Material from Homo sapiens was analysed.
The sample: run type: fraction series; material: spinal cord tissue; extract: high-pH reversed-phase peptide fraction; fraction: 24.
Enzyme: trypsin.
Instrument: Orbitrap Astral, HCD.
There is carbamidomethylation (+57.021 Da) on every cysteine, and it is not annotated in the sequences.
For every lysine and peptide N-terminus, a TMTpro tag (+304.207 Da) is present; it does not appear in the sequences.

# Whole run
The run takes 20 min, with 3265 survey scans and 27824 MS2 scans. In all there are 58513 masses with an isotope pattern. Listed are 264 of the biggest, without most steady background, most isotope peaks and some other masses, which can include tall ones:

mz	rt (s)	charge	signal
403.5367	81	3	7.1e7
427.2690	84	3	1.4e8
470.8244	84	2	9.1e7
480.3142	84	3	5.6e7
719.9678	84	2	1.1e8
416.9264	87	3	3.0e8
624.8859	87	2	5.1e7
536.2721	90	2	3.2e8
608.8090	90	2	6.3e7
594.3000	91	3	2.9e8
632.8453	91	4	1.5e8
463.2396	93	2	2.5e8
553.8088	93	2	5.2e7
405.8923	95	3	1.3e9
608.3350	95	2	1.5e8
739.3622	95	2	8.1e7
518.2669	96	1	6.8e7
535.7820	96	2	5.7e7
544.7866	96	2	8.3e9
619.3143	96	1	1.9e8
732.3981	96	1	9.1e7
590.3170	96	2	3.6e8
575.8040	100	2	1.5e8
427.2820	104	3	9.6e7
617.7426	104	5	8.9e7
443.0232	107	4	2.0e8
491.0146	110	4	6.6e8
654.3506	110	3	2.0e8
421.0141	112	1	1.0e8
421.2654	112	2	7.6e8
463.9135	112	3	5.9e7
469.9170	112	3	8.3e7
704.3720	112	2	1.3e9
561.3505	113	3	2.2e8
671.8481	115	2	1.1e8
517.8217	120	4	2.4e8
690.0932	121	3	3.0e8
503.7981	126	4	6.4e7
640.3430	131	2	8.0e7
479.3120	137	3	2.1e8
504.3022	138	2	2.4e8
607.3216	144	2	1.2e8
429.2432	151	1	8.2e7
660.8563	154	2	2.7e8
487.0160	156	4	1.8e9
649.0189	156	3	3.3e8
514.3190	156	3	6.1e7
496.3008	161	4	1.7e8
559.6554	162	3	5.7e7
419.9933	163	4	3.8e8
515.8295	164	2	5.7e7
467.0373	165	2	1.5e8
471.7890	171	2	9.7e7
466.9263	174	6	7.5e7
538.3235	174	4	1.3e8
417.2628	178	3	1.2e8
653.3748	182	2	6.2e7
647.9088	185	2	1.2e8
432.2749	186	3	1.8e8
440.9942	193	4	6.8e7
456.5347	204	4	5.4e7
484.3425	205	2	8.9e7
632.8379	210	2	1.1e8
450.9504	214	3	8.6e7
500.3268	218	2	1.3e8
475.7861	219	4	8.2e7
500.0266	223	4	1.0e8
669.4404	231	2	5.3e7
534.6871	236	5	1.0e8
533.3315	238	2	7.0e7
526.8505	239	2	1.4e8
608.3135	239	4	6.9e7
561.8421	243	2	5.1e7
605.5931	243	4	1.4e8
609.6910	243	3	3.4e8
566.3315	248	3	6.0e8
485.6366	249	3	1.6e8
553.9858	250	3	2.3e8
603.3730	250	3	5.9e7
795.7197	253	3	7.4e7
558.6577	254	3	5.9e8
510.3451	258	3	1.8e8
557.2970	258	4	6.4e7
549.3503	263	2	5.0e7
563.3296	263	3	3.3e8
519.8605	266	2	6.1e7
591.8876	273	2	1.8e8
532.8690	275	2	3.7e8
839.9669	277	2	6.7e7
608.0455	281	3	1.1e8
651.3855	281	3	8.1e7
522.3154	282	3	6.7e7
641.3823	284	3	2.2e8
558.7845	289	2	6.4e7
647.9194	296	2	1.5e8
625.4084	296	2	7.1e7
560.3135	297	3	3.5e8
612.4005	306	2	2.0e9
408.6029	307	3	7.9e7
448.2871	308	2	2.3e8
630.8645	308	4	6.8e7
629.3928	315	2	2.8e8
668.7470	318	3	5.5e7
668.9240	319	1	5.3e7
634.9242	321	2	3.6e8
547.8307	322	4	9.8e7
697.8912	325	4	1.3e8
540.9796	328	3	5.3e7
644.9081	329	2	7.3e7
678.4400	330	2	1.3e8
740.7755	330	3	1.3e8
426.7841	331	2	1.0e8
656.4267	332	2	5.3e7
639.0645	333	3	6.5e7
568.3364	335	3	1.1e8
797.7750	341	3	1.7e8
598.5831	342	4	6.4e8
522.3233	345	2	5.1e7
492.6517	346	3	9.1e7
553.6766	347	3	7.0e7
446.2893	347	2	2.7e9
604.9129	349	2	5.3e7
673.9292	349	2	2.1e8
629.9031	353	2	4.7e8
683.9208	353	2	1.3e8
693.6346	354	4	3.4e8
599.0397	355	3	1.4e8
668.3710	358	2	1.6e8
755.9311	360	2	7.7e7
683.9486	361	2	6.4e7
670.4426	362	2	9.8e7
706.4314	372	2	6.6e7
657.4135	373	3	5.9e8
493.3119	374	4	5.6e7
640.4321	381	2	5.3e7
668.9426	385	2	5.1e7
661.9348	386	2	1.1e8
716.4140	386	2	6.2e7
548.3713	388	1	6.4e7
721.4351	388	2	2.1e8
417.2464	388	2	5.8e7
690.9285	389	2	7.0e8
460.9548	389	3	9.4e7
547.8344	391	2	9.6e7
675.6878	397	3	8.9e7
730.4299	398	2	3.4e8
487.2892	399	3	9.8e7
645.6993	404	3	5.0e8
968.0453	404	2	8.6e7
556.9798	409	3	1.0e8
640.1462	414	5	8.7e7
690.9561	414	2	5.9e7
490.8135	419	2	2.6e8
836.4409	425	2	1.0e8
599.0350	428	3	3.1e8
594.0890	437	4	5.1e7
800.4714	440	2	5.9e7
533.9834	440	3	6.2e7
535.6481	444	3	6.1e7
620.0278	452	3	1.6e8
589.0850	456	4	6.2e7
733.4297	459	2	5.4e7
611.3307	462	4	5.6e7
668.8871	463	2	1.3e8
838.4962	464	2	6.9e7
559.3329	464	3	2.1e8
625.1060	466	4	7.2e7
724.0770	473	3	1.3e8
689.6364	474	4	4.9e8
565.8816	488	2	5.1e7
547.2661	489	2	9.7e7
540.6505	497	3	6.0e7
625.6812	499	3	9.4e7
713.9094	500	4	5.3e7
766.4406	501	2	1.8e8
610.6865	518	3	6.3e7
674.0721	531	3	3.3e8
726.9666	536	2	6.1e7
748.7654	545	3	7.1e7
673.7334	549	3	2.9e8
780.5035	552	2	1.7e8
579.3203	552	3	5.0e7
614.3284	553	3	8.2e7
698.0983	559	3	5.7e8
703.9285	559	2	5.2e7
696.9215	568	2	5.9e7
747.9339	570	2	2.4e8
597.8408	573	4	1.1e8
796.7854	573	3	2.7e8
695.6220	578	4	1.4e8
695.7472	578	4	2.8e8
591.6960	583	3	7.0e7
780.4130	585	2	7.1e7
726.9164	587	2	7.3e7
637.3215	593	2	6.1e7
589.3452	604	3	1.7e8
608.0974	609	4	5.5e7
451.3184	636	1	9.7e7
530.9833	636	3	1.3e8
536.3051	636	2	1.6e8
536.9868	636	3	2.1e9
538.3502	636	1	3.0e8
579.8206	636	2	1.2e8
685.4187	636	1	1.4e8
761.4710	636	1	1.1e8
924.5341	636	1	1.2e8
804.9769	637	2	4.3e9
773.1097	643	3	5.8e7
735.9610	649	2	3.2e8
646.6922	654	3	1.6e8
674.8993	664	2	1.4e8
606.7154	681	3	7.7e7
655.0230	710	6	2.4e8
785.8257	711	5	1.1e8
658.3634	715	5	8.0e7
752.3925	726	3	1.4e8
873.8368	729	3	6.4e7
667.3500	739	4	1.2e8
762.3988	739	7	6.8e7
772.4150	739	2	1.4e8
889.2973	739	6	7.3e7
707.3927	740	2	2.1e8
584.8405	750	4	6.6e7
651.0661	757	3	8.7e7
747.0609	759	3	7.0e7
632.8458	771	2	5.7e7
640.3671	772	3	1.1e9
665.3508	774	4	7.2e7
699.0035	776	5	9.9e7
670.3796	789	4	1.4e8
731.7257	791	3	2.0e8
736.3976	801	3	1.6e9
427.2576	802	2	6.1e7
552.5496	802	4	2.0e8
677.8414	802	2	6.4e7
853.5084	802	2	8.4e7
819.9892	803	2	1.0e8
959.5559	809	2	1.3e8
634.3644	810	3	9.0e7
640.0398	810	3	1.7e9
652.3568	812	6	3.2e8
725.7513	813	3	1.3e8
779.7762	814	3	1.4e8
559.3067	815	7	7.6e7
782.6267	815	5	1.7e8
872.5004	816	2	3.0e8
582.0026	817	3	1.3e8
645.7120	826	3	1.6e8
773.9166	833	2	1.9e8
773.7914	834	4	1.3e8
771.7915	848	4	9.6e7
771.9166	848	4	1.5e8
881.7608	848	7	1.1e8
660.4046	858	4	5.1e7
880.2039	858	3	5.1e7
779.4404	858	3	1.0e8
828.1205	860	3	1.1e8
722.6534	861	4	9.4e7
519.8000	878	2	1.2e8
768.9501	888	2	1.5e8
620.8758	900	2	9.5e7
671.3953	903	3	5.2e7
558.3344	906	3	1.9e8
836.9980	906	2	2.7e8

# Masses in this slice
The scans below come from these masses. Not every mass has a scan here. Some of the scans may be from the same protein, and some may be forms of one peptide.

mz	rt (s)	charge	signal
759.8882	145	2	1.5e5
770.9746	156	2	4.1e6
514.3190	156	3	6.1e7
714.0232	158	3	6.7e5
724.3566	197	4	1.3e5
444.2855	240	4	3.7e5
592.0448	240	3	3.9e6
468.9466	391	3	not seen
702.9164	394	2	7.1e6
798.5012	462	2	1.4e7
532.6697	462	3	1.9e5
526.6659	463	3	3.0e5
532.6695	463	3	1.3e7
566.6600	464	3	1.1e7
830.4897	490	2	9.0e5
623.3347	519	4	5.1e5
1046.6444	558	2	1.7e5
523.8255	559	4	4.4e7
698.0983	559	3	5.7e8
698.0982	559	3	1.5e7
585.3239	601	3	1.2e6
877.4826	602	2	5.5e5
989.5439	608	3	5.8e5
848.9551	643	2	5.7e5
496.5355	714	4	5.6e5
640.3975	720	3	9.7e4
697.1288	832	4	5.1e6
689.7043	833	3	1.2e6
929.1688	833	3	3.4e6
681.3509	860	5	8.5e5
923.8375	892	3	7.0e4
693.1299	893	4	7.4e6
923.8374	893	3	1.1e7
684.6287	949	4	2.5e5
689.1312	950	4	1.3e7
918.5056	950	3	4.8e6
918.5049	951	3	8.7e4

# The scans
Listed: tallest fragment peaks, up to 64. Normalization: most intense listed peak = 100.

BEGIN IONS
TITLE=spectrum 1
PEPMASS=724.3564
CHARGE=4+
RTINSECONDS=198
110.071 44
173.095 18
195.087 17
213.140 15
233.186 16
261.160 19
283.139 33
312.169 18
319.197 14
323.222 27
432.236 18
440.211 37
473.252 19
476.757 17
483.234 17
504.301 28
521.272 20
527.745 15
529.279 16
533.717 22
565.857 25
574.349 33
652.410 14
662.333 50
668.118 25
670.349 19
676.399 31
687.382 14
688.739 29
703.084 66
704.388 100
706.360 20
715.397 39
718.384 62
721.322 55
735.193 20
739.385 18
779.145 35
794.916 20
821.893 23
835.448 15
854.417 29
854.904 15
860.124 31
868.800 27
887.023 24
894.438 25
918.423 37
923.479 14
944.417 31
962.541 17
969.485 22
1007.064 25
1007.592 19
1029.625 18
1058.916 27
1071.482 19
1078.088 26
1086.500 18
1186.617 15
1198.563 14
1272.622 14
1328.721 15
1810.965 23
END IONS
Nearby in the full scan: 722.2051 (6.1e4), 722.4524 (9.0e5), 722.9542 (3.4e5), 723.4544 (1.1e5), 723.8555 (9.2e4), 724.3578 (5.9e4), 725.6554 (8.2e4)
Candidates, best first:
  AQEAPGQAEPPAAAEVQGAGNENEPR via the M+2 peak | 35%
Source protein: Na(+)/H(+) exchange regulatory cofactor NHE-RF1 (NHERF1, O14745), if the peptide is right
Fragment annotation:
1071.482 y10
918.423 y18++
504.301 b2
704.388 b4
1186.617 b9
1086.500 y22-NH3++
969.485 b7-NH3

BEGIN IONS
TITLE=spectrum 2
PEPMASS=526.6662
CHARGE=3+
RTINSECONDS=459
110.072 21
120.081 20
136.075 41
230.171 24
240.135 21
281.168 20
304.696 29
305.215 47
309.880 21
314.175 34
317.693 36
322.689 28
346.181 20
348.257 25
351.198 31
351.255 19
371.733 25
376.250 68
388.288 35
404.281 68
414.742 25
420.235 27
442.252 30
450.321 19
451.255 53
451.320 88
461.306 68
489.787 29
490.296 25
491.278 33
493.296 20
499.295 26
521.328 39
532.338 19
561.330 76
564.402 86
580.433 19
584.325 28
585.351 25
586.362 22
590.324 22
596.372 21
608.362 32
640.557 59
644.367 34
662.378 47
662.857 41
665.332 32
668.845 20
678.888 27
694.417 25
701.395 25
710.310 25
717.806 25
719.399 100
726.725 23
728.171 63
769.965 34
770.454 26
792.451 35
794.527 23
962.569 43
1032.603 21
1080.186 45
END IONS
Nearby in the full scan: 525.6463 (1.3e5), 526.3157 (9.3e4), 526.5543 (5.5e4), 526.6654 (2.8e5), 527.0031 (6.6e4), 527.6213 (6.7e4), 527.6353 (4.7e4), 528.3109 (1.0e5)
Candidates, best first: none found

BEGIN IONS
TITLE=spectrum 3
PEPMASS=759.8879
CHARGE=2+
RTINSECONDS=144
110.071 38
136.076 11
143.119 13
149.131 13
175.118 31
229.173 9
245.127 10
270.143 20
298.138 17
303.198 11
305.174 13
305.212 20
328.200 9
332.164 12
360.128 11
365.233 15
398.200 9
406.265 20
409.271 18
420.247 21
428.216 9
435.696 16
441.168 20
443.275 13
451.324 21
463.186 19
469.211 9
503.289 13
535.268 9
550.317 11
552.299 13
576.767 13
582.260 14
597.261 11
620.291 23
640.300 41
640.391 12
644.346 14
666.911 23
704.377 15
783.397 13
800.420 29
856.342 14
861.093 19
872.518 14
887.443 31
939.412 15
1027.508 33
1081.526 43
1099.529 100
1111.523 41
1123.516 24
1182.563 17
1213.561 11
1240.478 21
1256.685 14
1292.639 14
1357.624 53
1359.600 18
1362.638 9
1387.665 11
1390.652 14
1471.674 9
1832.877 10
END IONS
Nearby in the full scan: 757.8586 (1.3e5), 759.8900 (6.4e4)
Candidates, best first:
  DPDSPAEASGLR | 80%
Source protein: Na(+)/H(+) exchange regulatory cofactor NHE-RF1 (NHERF1, O14745), if the peptide is right
Fragment annotation:
175.118 y1
503.289 y5
800.420 y8
1099.529 y11
887.443 b6
328.200 y3-NH3
783.397 y8-NH3
1081.526 y11-H2O
1213.561 b10-H2O
298.138 PAE internal
305.212 intact tag

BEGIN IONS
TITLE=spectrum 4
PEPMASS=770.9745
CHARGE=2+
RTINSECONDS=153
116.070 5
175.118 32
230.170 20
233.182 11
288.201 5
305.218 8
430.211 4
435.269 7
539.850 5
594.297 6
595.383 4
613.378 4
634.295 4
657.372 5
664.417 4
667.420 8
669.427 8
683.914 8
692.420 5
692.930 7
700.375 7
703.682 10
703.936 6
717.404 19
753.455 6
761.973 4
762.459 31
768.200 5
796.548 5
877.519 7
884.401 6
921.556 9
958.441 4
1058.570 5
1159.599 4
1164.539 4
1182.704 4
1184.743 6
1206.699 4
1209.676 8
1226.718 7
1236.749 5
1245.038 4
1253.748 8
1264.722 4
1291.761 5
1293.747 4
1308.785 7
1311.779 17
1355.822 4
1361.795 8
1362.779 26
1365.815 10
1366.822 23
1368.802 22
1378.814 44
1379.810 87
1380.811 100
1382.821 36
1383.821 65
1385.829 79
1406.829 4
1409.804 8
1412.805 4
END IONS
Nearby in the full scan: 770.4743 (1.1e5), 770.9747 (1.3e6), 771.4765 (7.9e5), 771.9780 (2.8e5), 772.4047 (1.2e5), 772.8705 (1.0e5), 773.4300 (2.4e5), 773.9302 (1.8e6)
Candidates, best first:
  SKPGQFIR | 95%
Source protein: Na(+)/H(+) exchange regulatory cofactor NHE-RF1 (NHERF1, O14745)
Fragment annotation:
175.118 y1
288.201 y2
435.269 y3
717.404 y6
1253.748 b6
1366.822 b7
683.914 b7++
700.375 y6-NH3
796.548 a2
761.973 prec-H2O++
762.459 prec-NH3++

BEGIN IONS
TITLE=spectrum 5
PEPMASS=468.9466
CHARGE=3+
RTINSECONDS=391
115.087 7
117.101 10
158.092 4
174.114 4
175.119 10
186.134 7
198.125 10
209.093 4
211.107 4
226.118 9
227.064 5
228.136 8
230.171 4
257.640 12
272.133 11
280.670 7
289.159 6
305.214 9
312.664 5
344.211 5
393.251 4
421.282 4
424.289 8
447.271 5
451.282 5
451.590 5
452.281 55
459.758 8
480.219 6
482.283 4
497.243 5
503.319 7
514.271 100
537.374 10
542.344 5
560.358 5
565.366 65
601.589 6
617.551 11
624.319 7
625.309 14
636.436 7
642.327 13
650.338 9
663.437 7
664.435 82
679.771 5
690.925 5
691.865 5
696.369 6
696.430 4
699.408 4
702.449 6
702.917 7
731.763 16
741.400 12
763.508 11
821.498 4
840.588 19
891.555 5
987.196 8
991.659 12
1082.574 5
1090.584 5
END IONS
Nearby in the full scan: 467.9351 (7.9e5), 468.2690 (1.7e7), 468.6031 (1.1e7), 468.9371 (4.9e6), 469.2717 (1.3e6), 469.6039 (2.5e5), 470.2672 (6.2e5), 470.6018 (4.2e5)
Candidates, best first:
  FLVVQPQNR | 99%
Source protein: Phosphorylase b kinase gamma catalytic chain, skeletal muscle/heart isoform (PHKG1, Q16816)
Fragment annotation:
175.119 y1
289.159 y2
514.271 y4
257.640 y4++
642.327 y5
741.400 y6
452.281 b1
565.366 b2
664.435 b3
763.508 b4
891.555 b5
158.092 y1-NH3
272.133 y2-NH3
497.243 y4-NH3
625.309 y5-NH3
424.289 a1
537.374 a2
636.436 a3
702.917 prec++
198.125 QP-CO internal
226.118 QP internal
228.136 VQ internal
305.214 intact tag

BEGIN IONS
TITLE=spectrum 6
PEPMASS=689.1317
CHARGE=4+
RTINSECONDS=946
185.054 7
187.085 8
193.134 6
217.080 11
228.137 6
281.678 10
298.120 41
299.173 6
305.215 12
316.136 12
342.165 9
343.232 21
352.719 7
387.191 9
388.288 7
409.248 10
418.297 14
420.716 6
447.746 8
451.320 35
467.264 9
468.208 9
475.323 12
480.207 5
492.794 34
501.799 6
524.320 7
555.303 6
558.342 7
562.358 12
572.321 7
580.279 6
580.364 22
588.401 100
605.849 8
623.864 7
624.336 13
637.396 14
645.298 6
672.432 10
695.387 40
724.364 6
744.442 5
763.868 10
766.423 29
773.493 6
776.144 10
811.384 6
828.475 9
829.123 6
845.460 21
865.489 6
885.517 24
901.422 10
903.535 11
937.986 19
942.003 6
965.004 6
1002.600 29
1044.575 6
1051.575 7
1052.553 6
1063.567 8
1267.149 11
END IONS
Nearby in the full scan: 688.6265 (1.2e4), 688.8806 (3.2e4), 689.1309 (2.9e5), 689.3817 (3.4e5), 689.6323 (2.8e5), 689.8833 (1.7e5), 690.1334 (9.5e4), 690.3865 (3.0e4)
Candidates, best first:
  LGIPMSVLMGANIASEVADEK | 99%
Source protein: Glycerol-3-phosphate dehydrogenase [NAD(+)], cytoplasmic (GPD1, P21695)
Fragment annotation:
451.320 y1
580.364 y2
695.387 y3
766.423 y4
865.489 y5
418.297 b1
475.323 b2
588.401 b3
903.535 b6
1002.600 b7
562.358 y2-H2O
281.678 y2-H2O++
1063.567 y7-H2O
624.336 y9-H2O++
885.517 b6-H2O
217.080 SE internal
299.173 ANI internal
305.215 intact tag

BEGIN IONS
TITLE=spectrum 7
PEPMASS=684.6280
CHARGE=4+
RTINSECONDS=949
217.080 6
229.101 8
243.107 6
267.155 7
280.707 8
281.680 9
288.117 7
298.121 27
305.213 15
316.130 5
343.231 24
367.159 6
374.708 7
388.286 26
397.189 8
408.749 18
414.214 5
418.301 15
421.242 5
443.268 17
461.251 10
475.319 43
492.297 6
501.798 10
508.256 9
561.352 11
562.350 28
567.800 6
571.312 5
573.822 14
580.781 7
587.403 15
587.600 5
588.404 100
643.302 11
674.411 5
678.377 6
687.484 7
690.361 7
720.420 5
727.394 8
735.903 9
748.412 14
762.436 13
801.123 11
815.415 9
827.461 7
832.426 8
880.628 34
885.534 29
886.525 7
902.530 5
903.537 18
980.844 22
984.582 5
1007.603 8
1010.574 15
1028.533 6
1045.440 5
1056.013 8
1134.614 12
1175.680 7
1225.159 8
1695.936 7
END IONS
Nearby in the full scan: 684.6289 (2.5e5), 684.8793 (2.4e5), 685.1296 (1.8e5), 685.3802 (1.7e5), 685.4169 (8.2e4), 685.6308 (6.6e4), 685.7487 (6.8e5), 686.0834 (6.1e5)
Candidates, best first:
  LGIPMSVLMGANIASEVADE(-h2o)K | 35%
Source protein: Glycerol-3-phosphate dehydrogenase [NAD(+)], cytoplasmic (GPD1, P21695), if the peptide is right
Fragment annotation:
562.350 y2
281.680 y2++
748.412 y4
374.708 y4++
1134.614 y8
567.800 y8++
418.301 b1
475.319 b2
588.404 b3
903.537 b6
885.534 b6-H2O
984.582 b7-H2O
243.107 GAN internal
288.117 ASE internal
298.121 PMS-H2O internal
316.130 PMS internal
305.213 intact tag

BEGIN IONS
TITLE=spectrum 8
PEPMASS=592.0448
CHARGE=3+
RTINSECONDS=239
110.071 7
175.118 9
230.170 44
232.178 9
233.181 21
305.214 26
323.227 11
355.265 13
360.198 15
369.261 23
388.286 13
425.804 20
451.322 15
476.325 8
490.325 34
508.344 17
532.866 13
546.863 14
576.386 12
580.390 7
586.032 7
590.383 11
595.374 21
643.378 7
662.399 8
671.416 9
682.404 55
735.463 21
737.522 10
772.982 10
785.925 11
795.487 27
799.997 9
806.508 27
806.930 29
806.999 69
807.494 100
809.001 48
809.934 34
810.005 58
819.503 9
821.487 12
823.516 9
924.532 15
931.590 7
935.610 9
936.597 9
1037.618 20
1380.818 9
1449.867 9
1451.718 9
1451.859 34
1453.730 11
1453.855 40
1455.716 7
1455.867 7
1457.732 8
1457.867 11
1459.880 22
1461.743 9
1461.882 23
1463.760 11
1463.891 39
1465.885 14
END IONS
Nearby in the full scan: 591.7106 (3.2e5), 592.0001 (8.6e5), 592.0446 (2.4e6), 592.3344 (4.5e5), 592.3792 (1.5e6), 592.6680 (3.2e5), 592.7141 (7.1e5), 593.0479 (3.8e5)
Candidates, best first:
  KLEISSGK | 99%
Source protein: Polyribonucleotide nucleotidyltransferase 1, mitochondrial (PNPT1, Q8TCS8)
Fragment annotation:
451.322 y1
508.344 y2
595.374 y3
682.404 y4
795.487 y5
924.532 y6
1037.618 y7
737.522 b1
369.261 b1++
425.804 b2++
490.325 b3++
546.863 b4++
590.383 b5++
305.214 intact tag

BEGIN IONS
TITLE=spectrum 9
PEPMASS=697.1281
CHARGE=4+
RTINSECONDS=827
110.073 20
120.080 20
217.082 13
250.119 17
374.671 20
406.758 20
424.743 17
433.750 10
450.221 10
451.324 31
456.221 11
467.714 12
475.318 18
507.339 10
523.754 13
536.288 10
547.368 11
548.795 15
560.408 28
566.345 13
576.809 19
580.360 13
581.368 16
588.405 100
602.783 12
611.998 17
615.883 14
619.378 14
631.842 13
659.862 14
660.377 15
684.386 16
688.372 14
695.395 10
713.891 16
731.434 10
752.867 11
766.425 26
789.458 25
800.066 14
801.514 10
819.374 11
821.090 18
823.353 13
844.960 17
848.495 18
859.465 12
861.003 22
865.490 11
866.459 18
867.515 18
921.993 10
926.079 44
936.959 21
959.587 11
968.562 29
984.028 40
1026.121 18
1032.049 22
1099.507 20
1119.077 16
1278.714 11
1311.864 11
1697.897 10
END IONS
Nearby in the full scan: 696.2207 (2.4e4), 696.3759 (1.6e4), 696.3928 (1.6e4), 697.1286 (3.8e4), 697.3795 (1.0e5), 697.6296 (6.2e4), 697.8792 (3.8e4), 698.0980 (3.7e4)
Against scan 6, the neutral mass is about 31.99 Da heavier. Recurring here: scan 6's b2, b3, y1, y2, y3, y4 and y5.
Candidates, best first:
  LGIPM(ox)SVLM(ox)GANIASEVADEK | 90%
Source protein: Glycerol-3-phosphate dehydrogenase [NAD(+)], cytoplasmic (GPD1, P21695)
Fragment annotation:
451.324 y1
580.360 y2
695.395 y3
766.425 y4
865.490 y5
576.809 y8++
475.318 b2
588.405 b3
1278.714 b9
424.743 y5-NH3++
560.408 a3

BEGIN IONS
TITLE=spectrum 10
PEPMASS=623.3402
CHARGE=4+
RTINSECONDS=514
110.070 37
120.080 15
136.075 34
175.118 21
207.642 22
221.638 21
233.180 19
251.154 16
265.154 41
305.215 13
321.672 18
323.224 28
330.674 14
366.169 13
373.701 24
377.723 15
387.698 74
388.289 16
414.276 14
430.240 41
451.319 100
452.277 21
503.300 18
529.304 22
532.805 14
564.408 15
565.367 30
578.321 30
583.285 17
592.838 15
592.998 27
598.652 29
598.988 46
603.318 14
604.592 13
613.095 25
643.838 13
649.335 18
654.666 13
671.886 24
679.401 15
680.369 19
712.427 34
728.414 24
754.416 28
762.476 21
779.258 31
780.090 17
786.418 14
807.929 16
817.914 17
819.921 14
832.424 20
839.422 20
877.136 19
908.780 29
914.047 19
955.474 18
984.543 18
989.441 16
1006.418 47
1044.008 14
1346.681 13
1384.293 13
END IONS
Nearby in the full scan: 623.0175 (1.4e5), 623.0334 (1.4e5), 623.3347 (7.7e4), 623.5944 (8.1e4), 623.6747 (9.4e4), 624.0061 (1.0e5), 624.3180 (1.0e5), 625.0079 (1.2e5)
Candidates, best first:
  HSMNILN(deam)RIQEHFNK | 65%
  HSMNILNRIQ(deam)EHFNK | 20%
Source protein: ATP-dependent RNA helicase DDX19A (DDX19A, Q9NUU7) (or a close relative)
Fragment annotation (top candidate):
451.319 y1
565.367 y2
712.427 y3
221.638 b1++
529.304 b2
265.154 b2++
330.674 b3++
387.698 b4++
321.672 b3-H2O++
414.276 a1
110.070 imm(H)
120.080 imm(F)
305.215 intact tag

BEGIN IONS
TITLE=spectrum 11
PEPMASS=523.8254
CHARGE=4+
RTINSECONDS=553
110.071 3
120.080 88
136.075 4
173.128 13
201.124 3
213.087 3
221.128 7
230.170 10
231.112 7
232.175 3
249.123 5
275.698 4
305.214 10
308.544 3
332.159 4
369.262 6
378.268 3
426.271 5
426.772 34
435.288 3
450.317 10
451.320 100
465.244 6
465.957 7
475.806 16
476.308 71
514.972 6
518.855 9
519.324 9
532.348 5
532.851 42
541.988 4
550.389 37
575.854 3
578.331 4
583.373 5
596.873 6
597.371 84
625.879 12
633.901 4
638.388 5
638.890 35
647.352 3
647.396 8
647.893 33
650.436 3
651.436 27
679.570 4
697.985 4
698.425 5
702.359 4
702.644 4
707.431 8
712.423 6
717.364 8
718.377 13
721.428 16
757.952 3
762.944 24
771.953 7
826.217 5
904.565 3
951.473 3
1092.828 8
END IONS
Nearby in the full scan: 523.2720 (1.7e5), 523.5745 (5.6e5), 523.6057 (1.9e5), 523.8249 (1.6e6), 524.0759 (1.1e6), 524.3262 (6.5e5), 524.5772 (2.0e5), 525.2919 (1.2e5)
Candidates, best first:
  KDVLETFTVK | 99%
Source protein: CD9 antigen (CD9, P21926)
Fragment annotation:
451.320 y1
550.389 y2
275.698 y2++
651.436 y3
369.262 b1++
426.772 b2++
476.308 b3++
532.851 b4++
597.371 b5++
647.893 b6++
721.428 b7++
771.953 b8++
638.890 b6-H2O++
712.423 b7-H2O++
762.944 b8-H2O++
519.324 prec-H2O++++
173.128 TV-CO internal
201.124 TV internal
221.128 TF-CO internal
231.112 TF-H2O internal
249.123 TF internal
120.080 imm(F)
305.214 intact tag

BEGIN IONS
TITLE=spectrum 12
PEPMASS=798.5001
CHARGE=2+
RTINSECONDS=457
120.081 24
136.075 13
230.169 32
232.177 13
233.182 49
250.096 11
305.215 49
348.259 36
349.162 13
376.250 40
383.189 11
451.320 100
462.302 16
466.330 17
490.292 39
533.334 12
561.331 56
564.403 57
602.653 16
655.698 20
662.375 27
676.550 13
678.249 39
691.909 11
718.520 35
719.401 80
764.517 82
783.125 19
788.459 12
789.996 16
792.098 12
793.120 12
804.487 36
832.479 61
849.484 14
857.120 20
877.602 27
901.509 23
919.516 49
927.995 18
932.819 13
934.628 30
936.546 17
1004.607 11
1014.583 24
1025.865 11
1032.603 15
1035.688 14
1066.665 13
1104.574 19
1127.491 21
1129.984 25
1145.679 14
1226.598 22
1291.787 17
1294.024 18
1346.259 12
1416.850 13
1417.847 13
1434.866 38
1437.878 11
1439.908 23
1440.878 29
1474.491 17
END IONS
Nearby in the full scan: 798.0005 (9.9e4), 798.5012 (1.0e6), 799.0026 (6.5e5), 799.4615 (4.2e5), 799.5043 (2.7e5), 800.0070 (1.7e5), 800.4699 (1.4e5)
Candidates, best first:
  ANATGISLIK | 99%
Source protein: Glycerol-3-phosphate dehydrogenase [NAD(+)], cytoplasmic (GPD1, P21695)
Fragment annotation:
451.320 y1
564.403 y2
764.517 y4
877.602 y5
934.628 y6
1035.688 y7
376.250 b1
490.292 b2
561.331 b3
662.375 b4
719.401 b5
832.479 b6
919.516 b7
1032.603 b8
1145.679 b9
901.509 b7-H2O
1014.583 b8-H2O
348.259 a1
462.302 a2
533.334 a3
804.487 a6
1004.607 a8
789.996 prec-NH3++
305.215 intact tag

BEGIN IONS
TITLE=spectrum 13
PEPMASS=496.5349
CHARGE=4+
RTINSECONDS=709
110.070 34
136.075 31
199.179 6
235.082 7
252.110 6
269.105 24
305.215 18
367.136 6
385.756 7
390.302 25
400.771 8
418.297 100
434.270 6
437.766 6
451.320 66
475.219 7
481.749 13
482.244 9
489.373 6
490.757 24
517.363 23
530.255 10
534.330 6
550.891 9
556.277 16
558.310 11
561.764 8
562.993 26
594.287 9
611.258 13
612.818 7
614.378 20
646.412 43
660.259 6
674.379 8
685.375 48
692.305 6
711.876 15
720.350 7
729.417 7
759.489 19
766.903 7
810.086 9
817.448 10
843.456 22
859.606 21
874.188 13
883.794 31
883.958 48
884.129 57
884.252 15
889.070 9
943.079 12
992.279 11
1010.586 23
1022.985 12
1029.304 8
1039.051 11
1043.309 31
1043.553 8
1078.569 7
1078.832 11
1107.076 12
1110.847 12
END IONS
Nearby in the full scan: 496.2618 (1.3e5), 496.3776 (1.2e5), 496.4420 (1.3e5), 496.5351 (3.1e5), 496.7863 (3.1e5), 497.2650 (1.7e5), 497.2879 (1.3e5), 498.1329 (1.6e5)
Candidates, best first:
  LVELLMHNDYK | 99%
Source protein: Importin subunit alpha-5 (KPNA1, P52294) (or a close relative)
Fragment annotation:
451.320 y1
614.378 y2
729.417 y3
843.456 y4
490.757 y5++
556.277 y6++
612.818 y7++
418.297 b1
517.363 b2
646.412 b3
759.489 b4
685.375 b9++
766.903 b10++
481.749 y5-H2O++
482.244 y5-NH3++
390.302 a1
489.373 a2
269.105 MH internal
367.136 HND internal
110.070 imm(H)
136.075 imm(Y)
305.215 intact tag

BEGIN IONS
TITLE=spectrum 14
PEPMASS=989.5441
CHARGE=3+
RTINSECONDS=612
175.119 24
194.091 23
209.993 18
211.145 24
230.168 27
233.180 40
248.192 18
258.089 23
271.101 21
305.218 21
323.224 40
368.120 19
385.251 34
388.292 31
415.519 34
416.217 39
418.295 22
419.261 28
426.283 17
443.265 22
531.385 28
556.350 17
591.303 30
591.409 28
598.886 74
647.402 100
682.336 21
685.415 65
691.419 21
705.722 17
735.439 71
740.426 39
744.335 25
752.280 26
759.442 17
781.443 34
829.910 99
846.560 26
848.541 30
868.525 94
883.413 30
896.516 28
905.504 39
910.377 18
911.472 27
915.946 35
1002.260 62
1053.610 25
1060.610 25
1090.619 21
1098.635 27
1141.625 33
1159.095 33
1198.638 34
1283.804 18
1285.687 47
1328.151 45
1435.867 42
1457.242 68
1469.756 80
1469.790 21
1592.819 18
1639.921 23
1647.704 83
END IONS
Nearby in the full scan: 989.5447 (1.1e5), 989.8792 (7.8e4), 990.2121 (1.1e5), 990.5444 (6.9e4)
Candidates, best first:
  NKPYISWPSSGGSEPSVTVPLR | 90%
Source protein: Serine/threonine-protein kinase MRCK beta (CDC42BPB, Q9Y5S2)
Fragment annotation:
175.119 y1
385.251 y3
868.525 y8
1141.625 y11
1198.638 y12
1285.687 y13
1469.756 y15
419.261 b1
426.283 b2++
556.350 b4++
591.303 y12-NH3++
647.402 b6-H2O++
740.426 b7-H2O++

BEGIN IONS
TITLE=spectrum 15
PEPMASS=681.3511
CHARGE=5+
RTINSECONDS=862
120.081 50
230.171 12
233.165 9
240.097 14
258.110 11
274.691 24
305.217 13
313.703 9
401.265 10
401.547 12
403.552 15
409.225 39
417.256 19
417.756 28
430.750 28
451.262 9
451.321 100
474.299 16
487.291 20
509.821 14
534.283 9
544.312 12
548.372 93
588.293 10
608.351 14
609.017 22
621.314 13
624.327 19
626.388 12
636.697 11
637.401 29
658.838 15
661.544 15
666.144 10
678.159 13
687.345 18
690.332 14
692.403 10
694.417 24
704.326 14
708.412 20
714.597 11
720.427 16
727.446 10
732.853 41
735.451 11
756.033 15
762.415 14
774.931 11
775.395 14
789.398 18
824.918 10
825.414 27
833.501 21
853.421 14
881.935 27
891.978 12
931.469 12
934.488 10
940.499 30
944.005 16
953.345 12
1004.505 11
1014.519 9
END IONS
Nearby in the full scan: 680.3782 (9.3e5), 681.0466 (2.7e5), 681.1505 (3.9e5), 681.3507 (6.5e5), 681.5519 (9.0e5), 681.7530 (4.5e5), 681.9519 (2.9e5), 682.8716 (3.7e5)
Candidates, best first:
  AIHYALNCCGLAGGVEQFISDICPK via the M+1 peak | 99%
Source protein: CD9 antigen (CD9, P21926)
Fragment annotation:
451.321 y1
548.372 y2
274.691 y2++
708.412 y3
626.388 b3
313.703 b3++
430.750 b5++
487.291 b6++
544.312 b7++
624.327 b8++
732.853 b10++
789.398 b11++
824.918 b12++
853.421 b13++
881.935 b14++
931.469 b15++
120.081 imm(F)
825.414 b12++ iso1

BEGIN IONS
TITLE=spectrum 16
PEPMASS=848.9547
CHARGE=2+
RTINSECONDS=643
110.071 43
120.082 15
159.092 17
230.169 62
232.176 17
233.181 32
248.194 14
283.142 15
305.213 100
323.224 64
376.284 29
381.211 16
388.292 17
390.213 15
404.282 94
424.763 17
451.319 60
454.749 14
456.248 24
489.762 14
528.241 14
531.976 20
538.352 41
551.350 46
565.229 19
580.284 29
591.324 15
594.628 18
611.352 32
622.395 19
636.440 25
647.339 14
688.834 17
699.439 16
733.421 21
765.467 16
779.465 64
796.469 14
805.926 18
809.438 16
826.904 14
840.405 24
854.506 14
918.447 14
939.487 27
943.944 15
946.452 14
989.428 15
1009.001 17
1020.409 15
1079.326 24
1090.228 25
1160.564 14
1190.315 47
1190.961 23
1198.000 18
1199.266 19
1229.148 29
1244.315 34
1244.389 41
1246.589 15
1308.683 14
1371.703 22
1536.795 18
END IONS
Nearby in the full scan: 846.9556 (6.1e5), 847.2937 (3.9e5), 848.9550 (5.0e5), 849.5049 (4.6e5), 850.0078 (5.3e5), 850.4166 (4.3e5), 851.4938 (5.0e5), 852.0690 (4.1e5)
Candidates, best first:
  VFLDCFCK | 99%
Source protein: E3 ubiquitin-protein ligase UBR4 (UBR4, Q5T4S7)
Fragment annotation:
451.319 y1
611.352 y2
918.447 y4
404.282 b1
551.350 b2
779.465 b4
939.487 b5
1246.589 b7
376.284 a1
636.440 a3
120.082 imm(F)
305.213 intact tag

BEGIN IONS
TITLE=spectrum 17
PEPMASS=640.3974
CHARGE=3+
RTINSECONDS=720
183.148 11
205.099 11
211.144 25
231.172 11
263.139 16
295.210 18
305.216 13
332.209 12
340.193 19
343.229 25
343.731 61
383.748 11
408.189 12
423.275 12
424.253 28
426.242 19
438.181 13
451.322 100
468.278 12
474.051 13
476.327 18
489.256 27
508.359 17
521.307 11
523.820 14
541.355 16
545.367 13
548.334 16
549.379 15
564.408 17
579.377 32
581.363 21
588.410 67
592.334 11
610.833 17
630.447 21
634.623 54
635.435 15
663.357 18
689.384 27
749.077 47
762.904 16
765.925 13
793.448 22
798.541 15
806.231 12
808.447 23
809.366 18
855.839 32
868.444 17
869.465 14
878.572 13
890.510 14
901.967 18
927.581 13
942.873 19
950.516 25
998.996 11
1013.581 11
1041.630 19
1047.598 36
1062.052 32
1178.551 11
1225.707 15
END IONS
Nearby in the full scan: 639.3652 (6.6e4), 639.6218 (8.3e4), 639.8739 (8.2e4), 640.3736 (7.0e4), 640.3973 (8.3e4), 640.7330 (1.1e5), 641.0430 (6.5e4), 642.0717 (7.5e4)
Candidates, best first:
  GIIPLENLSVQK | 99%
Source protein: Cytohesin-4 (CYTH4, Q9UIA0)
Fragment annotation:
451.322 y1
579.377 y2
878.572 y5
588.410 b3
798.541 b5
927.581 b6
1041.630 b7
305.216 intact tag

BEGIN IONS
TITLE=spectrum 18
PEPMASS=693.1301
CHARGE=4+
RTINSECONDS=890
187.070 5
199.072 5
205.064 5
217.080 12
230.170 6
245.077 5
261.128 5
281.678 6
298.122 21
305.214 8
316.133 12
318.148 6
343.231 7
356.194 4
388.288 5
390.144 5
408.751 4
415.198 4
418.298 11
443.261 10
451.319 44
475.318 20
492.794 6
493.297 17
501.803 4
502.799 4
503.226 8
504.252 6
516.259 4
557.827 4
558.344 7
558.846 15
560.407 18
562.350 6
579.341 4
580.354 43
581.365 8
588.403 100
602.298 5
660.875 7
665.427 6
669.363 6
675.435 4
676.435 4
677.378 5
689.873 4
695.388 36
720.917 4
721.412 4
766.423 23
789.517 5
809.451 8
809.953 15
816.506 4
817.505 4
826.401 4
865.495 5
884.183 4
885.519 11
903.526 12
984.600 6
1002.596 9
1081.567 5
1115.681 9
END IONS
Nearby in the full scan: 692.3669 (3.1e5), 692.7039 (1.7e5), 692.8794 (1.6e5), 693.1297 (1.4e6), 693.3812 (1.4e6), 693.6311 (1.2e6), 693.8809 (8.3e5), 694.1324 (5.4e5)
Compared with scan 9, this peptide measures about 15.99 Da lighter. Shared peaks include that scan's b2, b3, y1, y3, y4 and y5.
Candidates, best first:
  LGIPMSVLM(ox)GANIASEVADEK | 99%
Source protein: Glycerol-3-phosphate dehydrogenase [NAD(+)], cytoplasmic (GPD1, P21695)
Fragment annotation:
451.319 y1
695.388 y3
766.423 y4
865.495 y5
1081.567 y7
418.298 b1
475.318 b2
588.403 b3
903.526 b6
1002.596 b7
1115.681 b8
562.350 y2-H2O
281.678 y2-H2O++
677.378 y3-H2O
885.519 b6-H2O
560.407 a3
187.070 AD internal
199.072 SE-H2O internal
205.064 M(ox)G internal
217.080 SE internal
245.077 DE internal
261.128 LM(ox) internal
298.122 PMS-H2O internal
316.133 PMS internal
318.148 MSV internal
356.194 GANI internal
390.144 M(ox)GAN internal
415.198 PMSV internal
305.214 intact tag

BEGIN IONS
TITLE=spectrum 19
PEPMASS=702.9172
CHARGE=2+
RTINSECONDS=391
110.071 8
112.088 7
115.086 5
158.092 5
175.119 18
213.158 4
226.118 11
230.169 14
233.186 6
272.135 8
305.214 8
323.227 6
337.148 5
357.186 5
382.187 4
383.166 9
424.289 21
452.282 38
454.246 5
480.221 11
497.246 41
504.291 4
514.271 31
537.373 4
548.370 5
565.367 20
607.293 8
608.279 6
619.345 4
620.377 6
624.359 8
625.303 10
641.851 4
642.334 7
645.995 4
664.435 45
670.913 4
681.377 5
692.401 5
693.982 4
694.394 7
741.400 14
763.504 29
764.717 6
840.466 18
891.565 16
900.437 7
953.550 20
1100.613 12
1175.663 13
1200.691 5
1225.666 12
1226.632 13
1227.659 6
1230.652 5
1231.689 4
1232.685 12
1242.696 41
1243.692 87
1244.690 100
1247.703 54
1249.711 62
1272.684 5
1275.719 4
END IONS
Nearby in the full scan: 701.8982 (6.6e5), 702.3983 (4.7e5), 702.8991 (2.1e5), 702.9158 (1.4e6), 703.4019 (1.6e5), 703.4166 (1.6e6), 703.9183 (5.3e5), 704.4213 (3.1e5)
The same neutral mass as scan 5, in a different charge state and at about the same time. Recurring here: scan 5's b2, b3, b4, b5, y1, y4, y5 and y6.
Candidates, best first:
  FLVVQPQNR | 99%
Source protein: Phosphorylase b kinase gamma catalytic chain, skeletal muscle/heart isoform (PHKG1, Q16816)
Fragment annotation:
175.119 y1
514.271 y4
642.334 y5
741.400 y6
840.466 y7
953.550 y8
452.282 b1
565.367 b2
664.435 b3
763.504 b4
891.565 b5
158.092 y1-NH3
272.135 y2-NH3
497.246 y4-NH3
625.303 y5-NH3
424.289 a1
537.373 a2
112.088 imm(R-NH3)
305.214 intact tag

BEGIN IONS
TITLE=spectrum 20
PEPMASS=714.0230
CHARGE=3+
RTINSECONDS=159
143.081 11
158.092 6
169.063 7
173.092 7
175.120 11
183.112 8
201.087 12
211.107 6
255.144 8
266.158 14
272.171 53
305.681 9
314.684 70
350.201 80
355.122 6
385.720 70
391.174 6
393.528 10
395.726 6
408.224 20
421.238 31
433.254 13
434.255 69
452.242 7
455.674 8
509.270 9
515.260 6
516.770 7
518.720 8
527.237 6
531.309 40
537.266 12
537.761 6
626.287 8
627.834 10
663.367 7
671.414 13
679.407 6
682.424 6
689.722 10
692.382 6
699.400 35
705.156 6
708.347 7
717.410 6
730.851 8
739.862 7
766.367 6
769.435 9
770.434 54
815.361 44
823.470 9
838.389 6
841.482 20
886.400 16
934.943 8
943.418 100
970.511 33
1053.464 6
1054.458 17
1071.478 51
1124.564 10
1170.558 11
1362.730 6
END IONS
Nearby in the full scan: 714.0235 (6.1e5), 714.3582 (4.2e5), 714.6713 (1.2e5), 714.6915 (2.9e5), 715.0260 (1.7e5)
Candidates, best first:
  EPPAAAEVQGAGNENEPR | 99%
Source protein: Na(+)/H(+) exchange regulatory cofactor NHE-RF1 (NHERF1, O14745)
Fragment annotation:
175.120 y1
272.171 y2
515.260 y4
815.361 y7
886.400 y8
943.418 y9
1071.478 y10
1170.558 y11
434.255 b1
531.309 b2
699.400 b4
770.434 b5
841.482 b6
970.511 b7
158.092 y1-NH3
255.144 y2-NH3
626.287 y5-H2O
1053.464 y10-H2O
1054.458 y10-NH3
527.237 y10-H2O++
823.470 b6-H2O
708.347 prec-NH3+++
143.081 AA internal
173.092 AE-CO internal
201.087 AE internal
408.224 PPAAA internal
537.266 PPAAAE internal

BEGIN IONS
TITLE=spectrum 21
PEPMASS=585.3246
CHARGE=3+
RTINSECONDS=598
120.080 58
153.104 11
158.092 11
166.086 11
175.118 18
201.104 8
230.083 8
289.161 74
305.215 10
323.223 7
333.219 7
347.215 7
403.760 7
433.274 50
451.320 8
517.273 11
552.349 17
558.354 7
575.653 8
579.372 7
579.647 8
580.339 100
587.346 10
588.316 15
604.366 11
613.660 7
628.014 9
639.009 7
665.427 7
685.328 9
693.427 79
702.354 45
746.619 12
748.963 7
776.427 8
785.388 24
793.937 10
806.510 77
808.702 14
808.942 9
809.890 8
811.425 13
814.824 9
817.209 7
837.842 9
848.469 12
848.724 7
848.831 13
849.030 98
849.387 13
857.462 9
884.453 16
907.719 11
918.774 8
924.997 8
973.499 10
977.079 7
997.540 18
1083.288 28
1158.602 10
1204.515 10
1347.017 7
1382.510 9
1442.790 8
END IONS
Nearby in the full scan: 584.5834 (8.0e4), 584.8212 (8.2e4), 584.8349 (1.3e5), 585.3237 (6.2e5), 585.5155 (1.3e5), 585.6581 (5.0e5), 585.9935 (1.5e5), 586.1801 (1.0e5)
Candidates, best first:
  QFILVM(ox)NALDNR | 99%
Source protein: SUMO-activating enzyme subunit 2 (UBA2, Q9UBT2)
Fragment annotation:
175.118 y1
289.161 y2
517.273 y4
588.316 y5
702.354 y6
849.387 y7
433.274 b1
580.339 b2
693.427 b3
806.510 b4
158.092 y1-NH3
685.328 y6-NH3
785.388 y7-CH4SO
997.540 y9-CH4SO
552.349 a2
665.427 a3
579.647 prec-NH3+++
120.080 imm(F)
305.215 intact tag

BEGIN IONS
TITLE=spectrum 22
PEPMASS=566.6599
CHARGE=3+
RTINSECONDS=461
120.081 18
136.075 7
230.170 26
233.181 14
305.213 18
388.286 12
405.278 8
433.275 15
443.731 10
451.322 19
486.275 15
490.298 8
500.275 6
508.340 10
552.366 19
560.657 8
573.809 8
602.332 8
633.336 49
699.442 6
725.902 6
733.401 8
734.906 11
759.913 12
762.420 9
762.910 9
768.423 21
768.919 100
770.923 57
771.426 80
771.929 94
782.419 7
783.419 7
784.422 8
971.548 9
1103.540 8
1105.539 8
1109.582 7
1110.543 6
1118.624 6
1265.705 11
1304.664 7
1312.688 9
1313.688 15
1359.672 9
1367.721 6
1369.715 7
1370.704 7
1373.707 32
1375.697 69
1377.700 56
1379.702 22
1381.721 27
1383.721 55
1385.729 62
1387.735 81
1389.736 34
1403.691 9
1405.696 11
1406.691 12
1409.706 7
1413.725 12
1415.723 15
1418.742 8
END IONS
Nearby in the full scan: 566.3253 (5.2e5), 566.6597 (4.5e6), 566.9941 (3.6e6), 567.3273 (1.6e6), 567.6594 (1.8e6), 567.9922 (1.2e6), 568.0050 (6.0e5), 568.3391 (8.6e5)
Candidates, best first: unknown

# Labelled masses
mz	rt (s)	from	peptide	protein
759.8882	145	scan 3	DPDSPAEASGLR (uncertain)	NHERF1, if the peptide is right
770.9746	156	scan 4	SKPGQFIR	NHERF1
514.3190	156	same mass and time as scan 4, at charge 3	SKPGQFIR	NHERF1
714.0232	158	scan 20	EPPAAAEVQGAGNENEPR	NHERF1
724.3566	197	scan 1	AQEAPGQAEPPAAAEVQGAGNENEPR via the M+2 peak (only a guess)	NHERF1, if the peptide is right
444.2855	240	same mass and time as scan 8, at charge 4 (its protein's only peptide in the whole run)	KLEISSGK	PNPT1 (rests on one peptide)
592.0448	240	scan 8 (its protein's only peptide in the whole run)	KLEISSGK	PNPT1 (rests on one peptide)
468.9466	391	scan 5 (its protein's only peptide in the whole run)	FLVVQPQNR	PHKG1 (rests on one peptide)
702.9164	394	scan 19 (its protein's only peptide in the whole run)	FLVVQPQNR	PHKG1 (rests on one peptide)
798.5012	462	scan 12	ANATGISLIK	GPD1
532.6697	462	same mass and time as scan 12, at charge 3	ANATGISLIK	GPD1
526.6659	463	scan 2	unlabelled	-
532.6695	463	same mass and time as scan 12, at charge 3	ANATGISLIK	GPD1
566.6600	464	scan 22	unlabelled	-
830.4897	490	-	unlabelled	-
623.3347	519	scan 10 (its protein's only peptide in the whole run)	HSMNILN(deam)RIQEHFNK (uncertain)	DDX19A (or a close relative) (rests on one peptide)
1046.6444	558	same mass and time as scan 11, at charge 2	KDVLETFTVK	CD9
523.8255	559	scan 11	KDVLETFTVK	CD9
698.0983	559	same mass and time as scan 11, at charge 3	KDVLETFTVK	CD9
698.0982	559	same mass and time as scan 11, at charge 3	KDVLETFTVK	CD9
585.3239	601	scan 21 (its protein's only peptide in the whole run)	QFILVM(ox)NALDNR	UBA2 (rests on one peptide)
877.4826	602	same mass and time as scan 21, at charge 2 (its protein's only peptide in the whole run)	QFILVM(ox)NALDNR	UBA2 (rests on one peptide)
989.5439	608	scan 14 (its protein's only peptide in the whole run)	NKPYISWPSSGGSEPSVTVPLR	CDC42BPB (rests on one peptide)
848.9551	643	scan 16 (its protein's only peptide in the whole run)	VFLDCFCK	UBR4 (rests on one peptide)
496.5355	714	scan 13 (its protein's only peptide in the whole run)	LVELLMHNDYK	KPNA1 (or a close relative) (rests on one peptide)
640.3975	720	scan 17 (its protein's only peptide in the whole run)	GIIPLENLSVQK	CYTH4 (rests on one peptide)
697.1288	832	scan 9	LGIPM(ox)SVLM(ox)GANIASEVADEK	GPD1
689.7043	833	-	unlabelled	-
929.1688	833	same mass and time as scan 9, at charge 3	LGIPM(ox)SVLM(ox)GANIASEVADEK	GPD1
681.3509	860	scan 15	AIHYALNCCGLAGGVEQFISDICPK via the M+1 peak	CD9
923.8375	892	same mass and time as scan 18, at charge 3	LGIPMSVLM(ox)GANIASEVADEK	GPD1
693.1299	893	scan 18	LGIPMSVLM(ox)GANIASEVADEK	GPD1
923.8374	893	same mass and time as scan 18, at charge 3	LGIPMSVLM(ox)GANIASEVADEK	GPD1
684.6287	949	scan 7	LGIPMSVLMGANIASEVADE(-h2o)K (only a guess)	GPD1, if the peptide is right
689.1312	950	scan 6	LGIPMSVLMGANIASEVADEK	GPD1
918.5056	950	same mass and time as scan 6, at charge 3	LGIPMSVLMGANIASEVADEK	GPD1
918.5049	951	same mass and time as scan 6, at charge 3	LGIPMSVLMGANIASEVADEK	GPD1

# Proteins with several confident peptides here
- Scans 4 and 20: 2 peptides of Na(+)/H(+) exchange regulatory cofactor NHE-RF1 (NHERF1, O14745). These scans cover residues 121-138 and 173-180 of its 358 residues. Scans 1 and 3 may belong here too.
- Scans 6, 9, 12 and 18: 2 peptides of Glycerol-3-phosphate dehydrogenase [NAD(+)], cytoplasmic (GPD1, P21695). These scans cover residues 111-120 and 140-160 of its 349 residues. Scan 7 may belong here too.
- Scans 11 and 15: 2 peptides of CD9 antigen (CD9, P21926). These scans cover residues 145-179 of its 228 residues.